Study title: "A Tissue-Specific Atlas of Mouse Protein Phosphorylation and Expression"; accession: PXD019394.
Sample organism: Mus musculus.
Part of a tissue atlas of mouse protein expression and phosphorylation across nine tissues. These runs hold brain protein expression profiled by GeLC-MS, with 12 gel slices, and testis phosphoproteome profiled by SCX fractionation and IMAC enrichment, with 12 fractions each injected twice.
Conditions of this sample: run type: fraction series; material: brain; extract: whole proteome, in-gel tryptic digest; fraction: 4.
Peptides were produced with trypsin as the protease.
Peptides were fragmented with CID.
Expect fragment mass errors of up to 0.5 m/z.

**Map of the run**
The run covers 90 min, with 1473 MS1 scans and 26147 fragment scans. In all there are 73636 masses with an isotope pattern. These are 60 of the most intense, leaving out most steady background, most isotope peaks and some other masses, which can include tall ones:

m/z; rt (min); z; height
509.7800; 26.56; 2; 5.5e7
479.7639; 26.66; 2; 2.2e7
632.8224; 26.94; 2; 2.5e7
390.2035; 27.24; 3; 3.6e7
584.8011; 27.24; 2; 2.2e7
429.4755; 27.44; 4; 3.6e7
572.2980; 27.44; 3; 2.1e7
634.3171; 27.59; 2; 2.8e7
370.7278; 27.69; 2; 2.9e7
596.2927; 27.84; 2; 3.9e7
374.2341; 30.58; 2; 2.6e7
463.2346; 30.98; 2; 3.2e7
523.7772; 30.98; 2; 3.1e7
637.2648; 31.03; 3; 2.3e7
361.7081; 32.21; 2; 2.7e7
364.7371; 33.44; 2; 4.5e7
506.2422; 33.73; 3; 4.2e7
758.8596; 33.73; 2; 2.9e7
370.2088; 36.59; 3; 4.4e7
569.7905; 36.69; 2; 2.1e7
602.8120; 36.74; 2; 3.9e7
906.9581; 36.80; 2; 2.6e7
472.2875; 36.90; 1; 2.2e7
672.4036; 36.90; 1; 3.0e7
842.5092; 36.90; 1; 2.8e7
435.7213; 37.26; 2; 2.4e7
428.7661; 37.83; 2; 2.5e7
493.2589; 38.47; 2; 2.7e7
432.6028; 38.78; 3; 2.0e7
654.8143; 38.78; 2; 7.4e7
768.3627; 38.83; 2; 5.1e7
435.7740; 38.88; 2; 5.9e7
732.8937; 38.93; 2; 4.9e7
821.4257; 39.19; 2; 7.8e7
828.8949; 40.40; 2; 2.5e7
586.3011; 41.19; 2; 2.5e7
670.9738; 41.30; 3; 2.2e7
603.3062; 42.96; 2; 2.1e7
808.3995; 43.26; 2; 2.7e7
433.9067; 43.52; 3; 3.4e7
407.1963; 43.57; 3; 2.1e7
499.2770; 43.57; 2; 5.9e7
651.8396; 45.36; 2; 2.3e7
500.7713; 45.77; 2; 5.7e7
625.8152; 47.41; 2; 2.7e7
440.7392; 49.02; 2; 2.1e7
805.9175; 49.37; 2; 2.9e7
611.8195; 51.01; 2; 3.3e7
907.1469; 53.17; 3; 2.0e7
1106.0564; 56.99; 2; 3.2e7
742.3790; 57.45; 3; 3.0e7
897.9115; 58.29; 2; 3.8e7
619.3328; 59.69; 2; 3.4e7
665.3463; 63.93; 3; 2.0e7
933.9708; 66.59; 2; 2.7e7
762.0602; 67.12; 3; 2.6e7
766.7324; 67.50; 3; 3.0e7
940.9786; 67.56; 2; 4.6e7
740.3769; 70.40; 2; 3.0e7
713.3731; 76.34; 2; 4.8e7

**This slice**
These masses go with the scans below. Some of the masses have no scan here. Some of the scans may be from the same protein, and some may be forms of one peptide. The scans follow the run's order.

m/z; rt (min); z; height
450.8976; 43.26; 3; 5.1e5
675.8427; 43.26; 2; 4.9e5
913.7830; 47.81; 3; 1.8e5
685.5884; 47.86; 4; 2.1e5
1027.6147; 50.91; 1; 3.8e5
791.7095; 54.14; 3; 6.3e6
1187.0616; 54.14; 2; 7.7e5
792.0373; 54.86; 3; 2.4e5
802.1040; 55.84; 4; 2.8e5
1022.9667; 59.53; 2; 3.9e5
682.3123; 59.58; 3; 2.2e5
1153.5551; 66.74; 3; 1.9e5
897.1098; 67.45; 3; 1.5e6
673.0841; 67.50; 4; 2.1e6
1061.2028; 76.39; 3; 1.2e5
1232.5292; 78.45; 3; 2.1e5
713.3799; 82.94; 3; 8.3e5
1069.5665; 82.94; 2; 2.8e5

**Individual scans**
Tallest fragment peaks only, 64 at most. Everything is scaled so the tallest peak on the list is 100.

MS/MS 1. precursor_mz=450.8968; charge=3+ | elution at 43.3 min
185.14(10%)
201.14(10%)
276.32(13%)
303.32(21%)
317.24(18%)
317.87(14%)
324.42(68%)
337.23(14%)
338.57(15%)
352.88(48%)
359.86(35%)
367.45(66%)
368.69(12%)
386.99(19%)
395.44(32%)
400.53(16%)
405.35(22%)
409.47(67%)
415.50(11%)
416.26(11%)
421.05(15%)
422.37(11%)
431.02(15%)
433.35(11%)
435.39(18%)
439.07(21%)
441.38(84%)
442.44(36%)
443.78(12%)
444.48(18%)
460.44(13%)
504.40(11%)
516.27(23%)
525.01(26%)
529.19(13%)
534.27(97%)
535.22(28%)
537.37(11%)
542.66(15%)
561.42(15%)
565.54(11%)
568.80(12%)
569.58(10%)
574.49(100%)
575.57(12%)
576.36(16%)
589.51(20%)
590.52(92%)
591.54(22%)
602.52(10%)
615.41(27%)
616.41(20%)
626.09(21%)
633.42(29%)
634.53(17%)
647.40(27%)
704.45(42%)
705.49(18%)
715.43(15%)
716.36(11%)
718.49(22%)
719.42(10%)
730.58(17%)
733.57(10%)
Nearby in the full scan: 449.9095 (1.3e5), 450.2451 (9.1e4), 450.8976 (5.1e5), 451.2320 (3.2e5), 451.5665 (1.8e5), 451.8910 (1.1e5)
Peak annotations: 276.32 y2 or b2, 317.24 b5^2, 324.42 y5^2, 352.88 b6^2, 359.86 y6^2, 405.35 y3, 409.47 b7^2, 504.40 b4, 516.27 y4-H2O, 534.27 y4, 535.22 y4 M+1, 602.52 y10^2, 615.41 b5-H2O, 633.42 b5, 647.40 y5, 704.45 b6, 705.49 b6 M+1, 718.49 y6, 719.42 y6 M+1
Suggested sequence: FKDLEALEEEK
Posterior probability: 99%
Protein: Brevican core protein (Bcan, Q61361)

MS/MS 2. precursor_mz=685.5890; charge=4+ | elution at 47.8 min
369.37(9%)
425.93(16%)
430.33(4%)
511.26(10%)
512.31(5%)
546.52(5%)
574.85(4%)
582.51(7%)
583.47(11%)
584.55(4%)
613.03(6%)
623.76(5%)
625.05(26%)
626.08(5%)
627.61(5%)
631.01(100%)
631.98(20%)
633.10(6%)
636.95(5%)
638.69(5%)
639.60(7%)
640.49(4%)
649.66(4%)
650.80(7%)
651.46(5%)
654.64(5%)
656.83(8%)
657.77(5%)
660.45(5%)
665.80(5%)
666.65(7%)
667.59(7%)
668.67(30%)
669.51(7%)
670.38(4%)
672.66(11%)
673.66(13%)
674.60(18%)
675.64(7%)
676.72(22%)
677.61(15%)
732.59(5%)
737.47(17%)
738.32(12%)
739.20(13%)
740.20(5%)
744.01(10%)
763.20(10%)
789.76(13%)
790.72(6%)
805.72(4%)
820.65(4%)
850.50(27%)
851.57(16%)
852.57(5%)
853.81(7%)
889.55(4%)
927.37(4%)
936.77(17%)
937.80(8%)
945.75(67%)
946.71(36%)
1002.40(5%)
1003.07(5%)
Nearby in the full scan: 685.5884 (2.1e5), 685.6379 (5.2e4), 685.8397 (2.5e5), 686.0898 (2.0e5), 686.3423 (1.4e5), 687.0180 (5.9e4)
Peak annotations: 369.37 b7^2 or a4, 425.93 b8^2, 430.33 y4, 511.26 b5, 631.01 y18^3, 668.67 y19^3, 674.60 y13^2 or y6, 737.47 b7, 739.20 y14^2, 744.01 y21^3, 789.76 y15^2, 850.50 b8, 851.57 b8 M+1, 936.77 y18-H2O^2, 945.75 y18^2
Suggested sequence: HTSANPELPSQTEAIAPLAHEDPSAR
Posterior probability: 90%
Protein: DDB1- and CUL4-associated factor 6 (Dcaf6, Q9DC22)

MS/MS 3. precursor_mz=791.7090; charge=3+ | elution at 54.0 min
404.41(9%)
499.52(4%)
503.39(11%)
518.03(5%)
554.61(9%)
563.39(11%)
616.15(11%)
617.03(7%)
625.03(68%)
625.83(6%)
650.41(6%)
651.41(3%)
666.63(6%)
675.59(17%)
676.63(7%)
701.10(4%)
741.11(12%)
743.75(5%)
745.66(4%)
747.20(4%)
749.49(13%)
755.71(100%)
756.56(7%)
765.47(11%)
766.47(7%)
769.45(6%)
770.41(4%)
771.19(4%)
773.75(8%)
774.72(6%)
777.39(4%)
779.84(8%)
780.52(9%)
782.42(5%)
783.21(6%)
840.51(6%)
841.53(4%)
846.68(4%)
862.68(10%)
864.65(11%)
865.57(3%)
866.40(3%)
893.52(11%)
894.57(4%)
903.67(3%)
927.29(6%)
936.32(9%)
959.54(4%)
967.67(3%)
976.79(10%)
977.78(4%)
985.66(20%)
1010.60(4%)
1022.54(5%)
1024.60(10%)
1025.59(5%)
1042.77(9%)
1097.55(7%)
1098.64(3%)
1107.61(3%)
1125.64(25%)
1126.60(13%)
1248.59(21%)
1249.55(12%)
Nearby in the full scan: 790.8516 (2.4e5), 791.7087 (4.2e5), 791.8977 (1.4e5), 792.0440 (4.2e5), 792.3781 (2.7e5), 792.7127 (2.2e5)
Peak annotations: 404.41 y3, 503.39 y4, 554.61 b11-H2O^2, 563.39 b6 or b11^2, 625.03 y10^2, 650.41 y5, 651.41 y5 M+1, 675.59 y11^2, 741.11 b14^2, 755.71 y12^2, 765.47 y6, 766.47 y6 M+1, 862.68 b16^2, 864.65 b9, 865.57 b9 M+1, 893.52 y7, 894.57 y7 M+1, 936.32 b17^2, 976.79 b18-H2O^2, 985.66 b18^2, 1022.54 y8, 1024.60 b10, 1025.59 b10 M+1, 1042.77 b19^2, 1107.61 b11-H2O, 1125.64 b11, 1126.60 b11 M+1, 1248.59 y10, 1249.55 y10 M+1
Suggested sequence: ALGAHLTSIC(cam)TPEEQDFVNDR
Posterior probability: 99%
Protein: Brevican core protein (Bcan, Q61361)

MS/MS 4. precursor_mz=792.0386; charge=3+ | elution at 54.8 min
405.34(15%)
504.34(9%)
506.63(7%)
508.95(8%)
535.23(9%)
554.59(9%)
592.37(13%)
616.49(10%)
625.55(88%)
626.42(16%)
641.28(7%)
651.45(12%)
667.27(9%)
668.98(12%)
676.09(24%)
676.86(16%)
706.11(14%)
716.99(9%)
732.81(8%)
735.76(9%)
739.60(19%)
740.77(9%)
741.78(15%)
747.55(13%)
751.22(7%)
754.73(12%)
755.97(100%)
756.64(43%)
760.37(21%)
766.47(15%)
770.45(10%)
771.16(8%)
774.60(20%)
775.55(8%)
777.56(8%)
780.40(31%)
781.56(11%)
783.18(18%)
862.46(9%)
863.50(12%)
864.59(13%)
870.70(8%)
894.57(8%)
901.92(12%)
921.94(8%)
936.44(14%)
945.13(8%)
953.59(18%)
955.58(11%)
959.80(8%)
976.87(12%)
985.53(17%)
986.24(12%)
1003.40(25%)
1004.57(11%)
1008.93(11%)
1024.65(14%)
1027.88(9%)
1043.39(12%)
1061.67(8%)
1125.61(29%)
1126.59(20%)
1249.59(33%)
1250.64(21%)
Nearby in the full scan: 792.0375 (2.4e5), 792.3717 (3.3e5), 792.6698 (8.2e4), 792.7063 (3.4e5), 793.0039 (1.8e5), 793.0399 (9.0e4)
Relative to scan 3, the neutral mass is about 0.99 Da heavier. The peaks in common include scan 3's b9, b10, b11, b16^2, b18^2, y11^2 and y12^2.
Peak annotations: 405.34 y3, 504.34 y4, 625.55 y10^2, 651.45 y5, 676.09 y11^2, 755.97 y12^2, 766.47 y6, 862.46 b16^2, 864.59 b9, 894.57 y7, 985.53 b18^2, 1024.65 b10, 1043.39 b19^2, 1125.61 b11, 1126.59 b11 M+1, 1249.59 y10, 1250.64 y10 M+1
Suggested sequence: ALGAHLTSIC(cam)TPEEQDFVN(deam)DR
Posterior probability: 95%
Protein: Brevican core protein (Bcan, Q61361)

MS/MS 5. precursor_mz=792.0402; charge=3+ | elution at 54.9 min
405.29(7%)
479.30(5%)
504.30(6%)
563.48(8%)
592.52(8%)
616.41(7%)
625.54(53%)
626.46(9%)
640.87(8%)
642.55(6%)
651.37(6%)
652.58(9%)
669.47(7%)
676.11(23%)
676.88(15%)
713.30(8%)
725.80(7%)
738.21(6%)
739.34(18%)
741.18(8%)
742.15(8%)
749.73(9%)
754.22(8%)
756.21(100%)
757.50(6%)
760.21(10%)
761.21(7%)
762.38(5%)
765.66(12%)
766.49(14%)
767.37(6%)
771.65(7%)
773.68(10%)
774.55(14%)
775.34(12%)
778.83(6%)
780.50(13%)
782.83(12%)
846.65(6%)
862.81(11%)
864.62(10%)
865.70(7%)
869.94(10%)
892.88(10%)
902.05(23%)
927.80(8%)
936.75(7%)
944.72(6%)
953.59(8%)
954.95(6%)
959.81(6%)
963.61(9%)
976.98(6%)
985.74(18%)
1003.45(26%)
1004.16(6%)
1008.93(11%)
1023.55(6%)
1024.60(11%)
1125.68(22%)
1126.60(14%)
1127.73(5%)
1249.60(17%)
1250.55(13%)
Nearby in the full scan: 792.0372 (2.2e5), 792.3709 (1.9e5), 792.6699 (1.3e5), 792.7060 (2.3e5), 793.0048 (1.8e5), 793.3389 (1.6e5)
The same precursor as scan 4 and at about the same time. Recurring here: that scan's y3, y4, y5, y6, y10, y10^2, y11^2 and y12^2.
Peak annotations: 405.29 y3, 504.30 y4, 563.48 b6 or b11^2, 616.41 y10-H2O^2, 625.54 y10^2, 651.37 y5, 676.11 y11^2, 741.18 b14^2, 756.21 y12^2, 766.49 y6, 767.37 y6 M+1, 846.65 b9-H2O, 862.81 b16^2, 864.62 b9, 865.70 b9 M+1, 985.74 b18^2, 1023.55 y8, 1024.60 b10, 1125.68 b11, 1126.60 b11 M+1, 1249.60 y10, 1250.55 y10 M+1
Suggested sequence: ALGAHLTSIC(cam)TPEEQDFVN(deam)DR
Posterior probability: 95%
Protein: Brevican core protein (Bcan, Q61361)

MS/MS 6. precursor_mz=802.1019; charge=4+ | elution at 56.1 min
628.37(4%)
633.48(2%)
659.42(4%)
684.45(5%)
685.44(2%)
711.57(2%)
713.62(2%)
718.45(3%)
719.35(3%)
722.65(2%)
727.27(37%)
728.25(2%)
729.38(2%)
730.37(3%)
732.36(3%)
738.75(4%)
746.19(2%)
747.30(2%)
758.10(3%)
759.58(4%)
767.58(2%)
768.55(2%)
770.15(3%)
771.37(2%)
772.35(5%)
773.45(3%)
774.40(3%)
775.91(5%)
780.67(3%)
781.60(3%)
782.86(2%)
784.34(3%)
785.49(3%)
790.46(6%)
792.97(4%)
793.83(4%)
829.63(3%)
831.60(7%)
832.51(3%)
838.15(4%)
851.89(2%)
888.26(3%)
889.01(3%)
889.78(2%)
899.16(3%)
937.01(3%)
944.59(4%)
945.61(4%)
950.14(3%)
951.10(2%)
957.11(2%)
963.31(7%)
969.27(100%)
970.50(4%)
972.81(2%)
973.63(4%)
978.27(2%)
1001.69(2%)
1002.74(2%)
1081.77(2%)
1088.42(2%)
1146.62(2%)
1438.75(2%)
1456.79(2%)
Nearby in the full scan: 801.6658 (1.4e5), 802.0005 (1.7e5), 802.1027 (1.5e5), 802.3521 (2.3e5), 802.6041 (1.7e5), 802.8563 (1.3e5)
Peak annotations: 727.27 y6 or b7, 1456.79 y12
Suggested sequence: AEADDPQDMAC(cam)TPSGDSLETKEEHKMSPK via the M+1 peak
Posterior probability: 45%
Could also be: QSELESNYRRVWGSPGGEDTGDLDEFDF (5%)
More than one sequence is compatible with the scan.
Protein: Zinc finger transcription factor Trps1 (Trps1, Q925H1), if the peptide is right

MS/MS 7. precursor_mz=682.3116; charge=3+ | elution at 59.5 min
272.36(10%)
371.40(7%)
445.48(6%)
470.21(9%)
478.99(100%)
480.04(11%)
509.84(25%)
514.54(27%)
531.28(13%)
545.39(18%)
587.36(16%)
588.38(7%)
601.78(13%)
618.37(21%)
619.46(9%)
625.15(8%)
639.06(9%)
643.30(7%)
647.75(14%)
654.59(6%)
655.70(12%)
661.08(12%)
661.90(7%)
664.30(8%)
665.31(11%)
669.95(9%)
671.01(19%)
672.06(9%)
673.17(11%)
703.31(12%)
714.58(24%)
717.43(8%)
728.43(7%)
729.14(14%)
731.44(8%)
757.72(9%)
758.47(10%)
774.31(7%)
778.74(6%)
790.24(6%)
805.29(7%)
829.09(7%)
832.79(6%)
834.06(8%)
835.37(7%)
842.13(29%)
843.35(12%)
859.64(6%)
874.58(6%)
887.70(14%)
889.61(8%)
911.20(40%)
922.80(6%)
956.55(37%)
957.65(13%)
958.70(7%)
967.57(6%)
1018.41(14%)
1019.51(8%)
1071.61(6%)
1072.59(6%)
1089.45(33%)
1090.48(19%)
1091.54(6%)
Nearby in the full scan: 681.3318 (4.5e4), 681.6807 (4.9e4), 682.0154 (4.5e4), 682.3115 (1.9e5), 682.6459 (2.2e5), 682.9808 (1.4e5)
Peak annotations: 371.40 y3, 478.99 y8^2, 509.84 b8^2, 514.54 y9^2, 531.28 y4, 545.39 b9^2, 618.37 y5, 619.46 y5 M+1, 703.31 b6, 714.58 b12^2, 728.43 y12^2, 731.44 y6, 757.72 b13^2, 887.70 b15^2, 956.55 y8, 957.65 y8 M+1, 1018.41 b8, 1019.51 b8 M+1, 1089.45 b9, 1090.48 b9 M+1
Suggested sequence: C(cam)QEN(deam)GLWEAPQISC(cam)VPR
Posterior probability: 90%
Could also be: C(cam)Q(deam)ENGLWEAPQISC(cam)VPR (10%)
Same sequence; the site is what is uncertain.
Protein: Brevican core protein (Bcan, Q61361)

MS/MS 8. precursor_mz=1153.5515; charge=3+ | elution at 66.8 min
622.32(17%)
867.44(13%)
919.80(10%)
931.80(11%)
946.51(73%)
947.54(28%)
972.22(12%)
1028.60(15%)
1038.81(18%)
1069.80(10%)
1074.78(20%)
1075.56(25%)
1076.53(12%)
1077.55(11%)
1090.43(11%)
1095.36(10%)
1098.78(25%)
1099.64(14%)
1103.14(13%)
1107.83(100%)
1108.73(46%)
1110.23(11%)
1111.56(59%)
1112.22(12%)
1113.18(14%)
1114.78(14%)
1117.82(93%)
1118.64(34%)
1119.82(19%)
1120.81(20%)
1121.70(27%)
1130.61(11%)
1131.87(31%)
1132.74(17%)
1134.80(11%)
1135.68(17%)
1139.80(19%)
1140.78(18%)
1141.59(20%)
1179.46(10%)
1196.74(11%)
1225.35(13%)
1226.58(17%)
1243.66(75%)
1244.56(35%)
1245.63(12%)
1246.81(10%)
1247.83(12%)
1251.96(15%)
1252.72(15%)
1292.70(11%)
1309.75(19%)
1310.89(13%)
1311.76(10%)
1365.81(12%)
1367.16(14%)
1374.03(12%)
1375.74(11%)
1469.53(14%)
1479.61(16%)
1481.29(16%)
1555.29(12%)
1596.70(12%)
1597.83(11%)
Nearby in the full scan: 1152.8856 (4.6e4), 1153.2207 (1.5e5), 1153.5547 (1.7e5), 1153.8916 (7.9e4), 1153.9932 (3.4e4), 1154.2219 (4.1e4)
Peak annotations: 867.44 y16^2, 919.80 b17^2, 931.80 y17^2, 946.51 y9, 947.54 y9 M+1, 1075.56 y10, 1076.53 y10 M+1, 1107.83 b20^2, 1131.87 y21^2, 1196.74 b11, 1226.58 y12-NH3, 1243.66 y12, 1244.56 y12 M+1, 1247.83 b23-H2O^2, 1292.70 b12-NH3, 1309.75 b12, 1310.89 b12 M+1, 1367.16 y25^2, 1596.70 b15, 1597.83 b15 M+1
Suggested sequence: GTLPENLTQNQIDTAQLDN(deam)FPAEPLDSNSGEK via the M+1 peak
Posterior probability: 55%
Could also be: GTLPENLTQNQIDTAQ(deam)LDNFPAEPLDSNSGEK via the M+1 peak (10%); GTLPENLTQNQIDTAQLDNFPAEPLDSNSGEK via the M+2 peak (5%); GTLPENLTQN(deam)QIDTAQLDNFPAEPLDSNSGEK via the M+1 peak (5%)
The 1 Da shift has two readings: isotope or deamidation.
Protein: DDB1- and CUL4-associated factor 6 (Dcaf6, Q9DC22), if the peptide is right

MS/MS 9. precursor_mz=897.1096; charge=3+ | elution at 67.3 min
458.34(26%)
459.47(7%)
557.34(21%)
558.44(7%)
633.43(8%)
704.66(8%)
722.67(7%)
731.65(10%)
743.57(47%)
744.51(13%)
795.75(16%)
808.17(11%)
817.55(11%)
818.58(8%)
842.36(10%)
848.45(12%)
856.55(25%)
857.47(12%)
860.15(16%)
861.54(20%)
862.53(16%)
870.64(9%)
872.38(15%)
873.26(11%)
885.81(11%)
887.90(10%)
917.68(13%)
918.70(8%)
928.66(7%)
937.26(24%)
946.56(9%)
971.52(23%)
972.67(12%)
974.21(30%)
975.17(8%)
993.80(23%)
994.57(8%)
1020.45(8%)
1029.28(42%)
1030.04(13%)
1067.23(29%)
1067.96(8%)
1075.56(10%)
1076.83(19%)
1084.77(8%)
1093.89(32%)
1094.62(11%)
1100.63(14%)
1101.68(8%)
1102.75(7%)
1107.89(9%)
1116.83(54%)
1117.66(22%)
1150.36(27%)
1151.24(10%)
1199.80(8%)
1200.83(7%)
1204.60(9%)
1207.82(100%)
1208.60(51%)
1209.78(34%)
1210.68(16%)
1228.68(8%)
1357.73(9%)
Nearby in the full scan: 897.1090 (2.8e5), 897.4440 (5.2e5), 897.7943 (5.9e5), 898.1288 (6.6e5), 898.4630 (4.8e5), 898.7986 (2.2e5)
Against scan 1, the neutral mass is about 1338.64 Da heavier. The peaks in common include scan 1's b5. Moved by the same mass, divided by the ion's charge: that scan's y5^2 to 993.80 (y15^2 here), y6^2 to 1029.28 (y16^2 here).
Peak annotations: 458.34 y3, 459.47 y3 M+1, 557.34 y4, 558.44 y4 M+1, 633.43 b5, 731.65 b12^2, 743.57 y11^2 or y5, 795.75 b13^2, 808.17 y12^2, 817.55 b7, 848.45 y20^3, 856.55 y6, 857.47 y6 M+1, 860.15 b14^2, 872.38 y13^2, 917.68 b15^2, 937.26 y14^2, 946.56 b8, 971.52 y7, 972.67 y7 M+1, 974.21 b16^2, 993.80 y15^2, 1029.28 y16^2, 1067.23 b17^2, 1075.56 b9, 1084.77 y17-H2O^2, 1093.89 y17^2, 1100.63 y8, 1101.68 y8 M+1, 1116.83 b18^2, 1150.36 y18^2, 1204.60 b10, 1207.82 y19^2, 1228.68 y9, 1357.73 y10
Suggested sequence: FKDLEALEEEKEQEDLWVWPR
Posterior probability: 99%
Protein: Brevican core protein (Bcan, Q61361)

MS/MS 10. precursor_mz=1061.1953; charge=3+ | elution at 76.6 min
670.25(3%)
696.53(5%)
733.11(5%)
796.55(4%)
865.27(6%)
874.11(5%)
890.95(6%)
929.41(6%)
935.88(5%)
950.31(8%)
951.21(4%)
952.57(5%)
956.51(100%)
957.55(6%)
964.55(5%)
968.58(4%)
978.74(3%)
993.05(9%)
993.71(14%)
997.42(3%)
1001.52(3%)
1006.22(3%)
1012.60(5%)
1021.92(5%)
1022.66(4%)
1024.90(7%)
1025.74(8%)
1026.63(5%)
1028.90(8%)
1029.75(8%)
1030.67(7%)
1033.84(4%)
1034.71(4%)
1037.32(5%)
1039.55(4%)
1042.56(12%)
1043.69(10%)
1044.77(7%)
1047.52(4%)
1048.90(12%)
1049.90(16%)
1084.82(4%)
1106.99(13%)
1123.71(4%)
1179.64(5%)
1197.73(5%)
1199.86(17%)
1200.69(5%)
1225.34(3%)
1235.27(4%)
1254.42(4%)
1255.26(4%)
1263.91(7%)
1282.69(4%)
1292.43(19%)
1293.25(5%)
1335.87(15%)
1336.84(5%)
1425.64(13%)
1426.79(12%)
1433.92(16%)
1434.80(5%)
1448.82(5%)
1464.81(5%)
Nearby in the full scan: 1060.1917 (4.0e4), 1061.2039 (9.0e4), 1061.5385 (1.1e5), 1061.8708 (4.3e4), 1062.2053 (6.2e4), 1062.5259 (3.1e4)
Peak annotations: 956.51 y28^3, 964.55 y18^2, 993.05 y19^2, 1012.60 y10, 1049.90 y20^2, 1106.99 y21^2, 1199.86 y22^2, 1235.27 y23^2, 1292.43 y25^2, 1335.87 y26^2, 1425.64 a14, 1433.92 y28^2, 1464.81 y14
Suggested sequence: EWPVSGGAWNLGAQTYPEIIITGHADGTIK
Posterior probability: 90%
Protein: Syntaxin-binding protein 5-like (Stxbp5l, Q5DQR4)

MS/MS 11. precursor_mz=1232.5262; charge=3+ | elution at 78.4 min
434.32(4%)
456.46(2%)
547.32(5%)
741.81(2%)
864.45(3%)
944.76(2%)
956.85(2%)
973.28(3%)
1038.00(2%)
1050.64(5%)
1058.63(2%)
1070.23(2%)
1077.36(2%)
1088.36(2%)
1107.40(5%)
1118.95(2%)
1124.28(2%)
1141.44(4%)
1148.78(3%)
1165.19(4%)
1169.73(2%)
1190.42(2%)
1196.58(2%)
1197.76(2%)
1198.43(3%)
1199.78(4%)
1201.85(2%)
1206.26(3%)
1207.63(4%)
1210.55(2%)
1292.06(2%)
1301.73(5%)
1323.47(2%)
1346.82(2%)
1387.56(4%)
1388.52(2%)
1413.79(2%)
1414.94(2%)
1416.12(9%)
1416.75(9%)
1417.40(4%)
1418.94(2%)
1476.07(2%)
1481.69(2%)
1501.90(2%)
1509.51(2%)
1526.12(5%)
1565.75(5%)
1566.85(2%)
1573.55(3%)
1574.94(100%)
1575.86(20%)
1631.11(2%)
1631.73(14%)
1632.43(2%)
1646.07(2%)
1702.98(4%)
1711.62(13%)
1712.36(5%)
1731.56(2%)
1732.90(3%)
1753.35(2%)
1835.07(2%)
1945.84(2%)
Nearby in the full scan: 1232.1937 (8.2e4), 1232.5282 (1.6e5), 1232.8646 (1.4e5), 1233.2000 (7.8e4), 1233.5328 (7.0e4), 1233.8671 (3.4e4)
Peak annotations: 434.32 b3, 547.32 b4, 864.45 b7, 973.28 y16^2, 1165.19 y20^2, 1190.42 b21^2, 1301.73 y22^2, 1387.56 y24^2, 1416.12 y25^2, 1481.69 b13, 1526.12 y27^2, 1565.75 y28-H2O^2, 1574.94 y28^2, 1711.62 y30^2, 1732.90 b16-H2O
Suggested sequence: C(cam)LC(cam)LPGYGGDLC(cam)DVGLHFC(cam)SPGWEAFQGAC(cam)YK via the M+1 peak
Posterior probability: 85%
Protein: Brevican core protein (Bcan, Q61361)

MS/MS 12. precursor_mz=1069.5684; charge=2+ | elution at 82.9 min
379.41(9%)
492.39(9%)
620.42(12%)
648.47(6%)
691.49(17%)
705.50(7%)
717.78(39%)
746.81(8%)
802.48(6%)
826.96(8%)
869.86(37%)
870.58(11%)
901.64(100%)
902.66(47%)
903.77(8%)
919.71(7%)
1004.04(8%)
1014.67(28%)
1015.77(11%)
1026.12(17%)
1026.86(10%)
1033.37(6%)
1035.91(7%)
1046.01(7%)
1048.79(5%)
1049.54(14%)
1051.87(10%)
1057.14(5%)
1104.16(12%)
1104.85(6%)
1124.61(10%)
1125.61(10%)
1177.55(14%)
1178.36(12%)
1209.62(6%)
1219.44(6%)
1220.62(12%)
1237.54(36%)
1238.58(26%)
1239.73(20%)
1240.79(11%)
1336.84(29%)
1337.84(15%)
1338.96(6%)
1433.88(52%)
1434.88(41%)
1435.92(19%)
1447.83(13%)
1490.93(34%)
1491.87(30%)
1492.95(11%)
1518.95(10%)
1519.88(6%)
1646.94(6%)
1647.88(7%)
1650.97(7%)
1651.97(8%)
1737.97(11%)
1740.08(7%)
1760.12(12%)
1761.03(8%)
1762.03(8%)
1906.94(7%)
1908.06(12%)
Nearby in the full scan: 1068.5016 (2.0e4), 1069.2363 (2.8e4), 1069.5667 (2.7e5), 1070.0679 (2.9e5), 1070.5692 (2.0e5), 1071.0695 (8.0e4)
Peak annotations: 379.41 y3, 492.39 y4, 620.42 y5, 648.47 b6, 691.49 y6, 705.50 b7, 717.78 y13^2, 802.48 b8, 869.86 y16^2, 901.64 y8, 902.66 y8 M+1, 1004.04 y19^2, 1014.67 y9, 1015.77 y9 M+1, 1124.61 b11, 1209.62 a12, 1220.62 b12-NH3, 1237.54 b12, 1238.58 b12 M+1, 1336.84 y12, 1337.84 y12 M+1, 1433.88 y13, 1434.88 y13 M+1, 1447.83 b14, 1490.93 y14, 1491.87 y14 M+1, 1518.95 b15, 1519.88 b15 M+1, 1646.94 b16, 1647.88 b16 M+1, 1650.97 y15, 1651.97 y15 M+1, 1737.97 y16, 1760.12 b17, 1761.03 b17 M+1, 1906.94 b18
Suggested sequence: MGLVSC(cam)GPPPQLPLAQIFGR
Posterior probability: 99%
Protein: Brevican core protein (Bcan, Q61361)

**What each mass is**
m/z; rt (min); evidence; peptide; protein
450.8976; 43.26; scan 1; FKDLEALEEEK; Bcan
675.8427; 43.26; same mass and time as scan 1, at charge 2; FKDLEALEEEK; Bcan
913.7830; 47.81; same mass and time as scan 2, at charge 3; HTSANPELPSQTEAIAPLAHEDPSAR; Dcaf6
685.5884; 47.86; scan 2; HTSANPELPSQTEAIAPLAHEDPSAR; Dcaf6
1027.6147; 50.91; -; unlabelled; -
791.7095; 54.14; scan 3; ALGAHLTSIC(cam)TPEEQDFVNDR; Bcan
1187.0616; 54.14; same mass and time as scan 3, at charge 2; ALGAHLTSIC(cam)TPEEQDFVNDR; Bcan
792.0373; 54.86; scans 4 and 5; ALGAHLTSIC(cam)TPEEQDFVN(deam)DR; Bcan
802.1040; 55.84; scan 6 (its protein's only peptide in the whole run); AEADDPQDMAC(cam)TPSGDSLETKEEHKMSPK via the M+1 peak (only a guess); Trps1, if the peptide is right (rests on one peptide)
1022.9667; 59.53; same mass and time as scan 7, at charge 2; C(cam)QEN(deam)GLWEAPQISC(cam)VPR (site uncertain); Bcan
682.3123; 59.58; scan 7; C(cam)QEN(deam)GLWEAPQISC(cam)VPR (site uncertain); Bcan
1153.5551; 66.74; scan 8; GTLPENLTQNQIDTAQLDN(deam)FPAEPLDSNSGEK via the M+1 peak (uncertain); Dcaf6, if the peptide is right
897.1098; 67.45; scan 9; FKDLEALEEEKEQEDLWVWPR; Bcan
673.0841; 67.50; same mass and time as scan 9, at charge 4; FKDLEALEEEKEQEDLWVWPR; Bcan
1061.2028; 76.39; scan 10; EWPVSGGAWNLGAQTYPEIIITGHADGTIK; Stxbp5l
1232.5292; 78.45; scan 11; C(cam)LC(cam)LPGYGGDLC(cam)DVGLHFC(cam)SPGWEAFQGAC(cam)YK via the M+1 peak; Bcan
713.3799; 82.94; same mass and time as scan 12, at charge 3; MGLVSC(cam)GPPPQLPLAQIFGR; Bcan
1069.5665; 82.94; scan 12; MGLVSC(cam)GPPPQLPLAQIFGR; Bcan

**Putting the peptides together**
- Scans 1, 3, 4, 5, 7, 9, 11 and 12: 6 peptides of Brevican core protein (Bcan, Q61361). These scans cover residues 454-474, 646-677, 694-714, 786-805 and 834-850 of its 883 residues.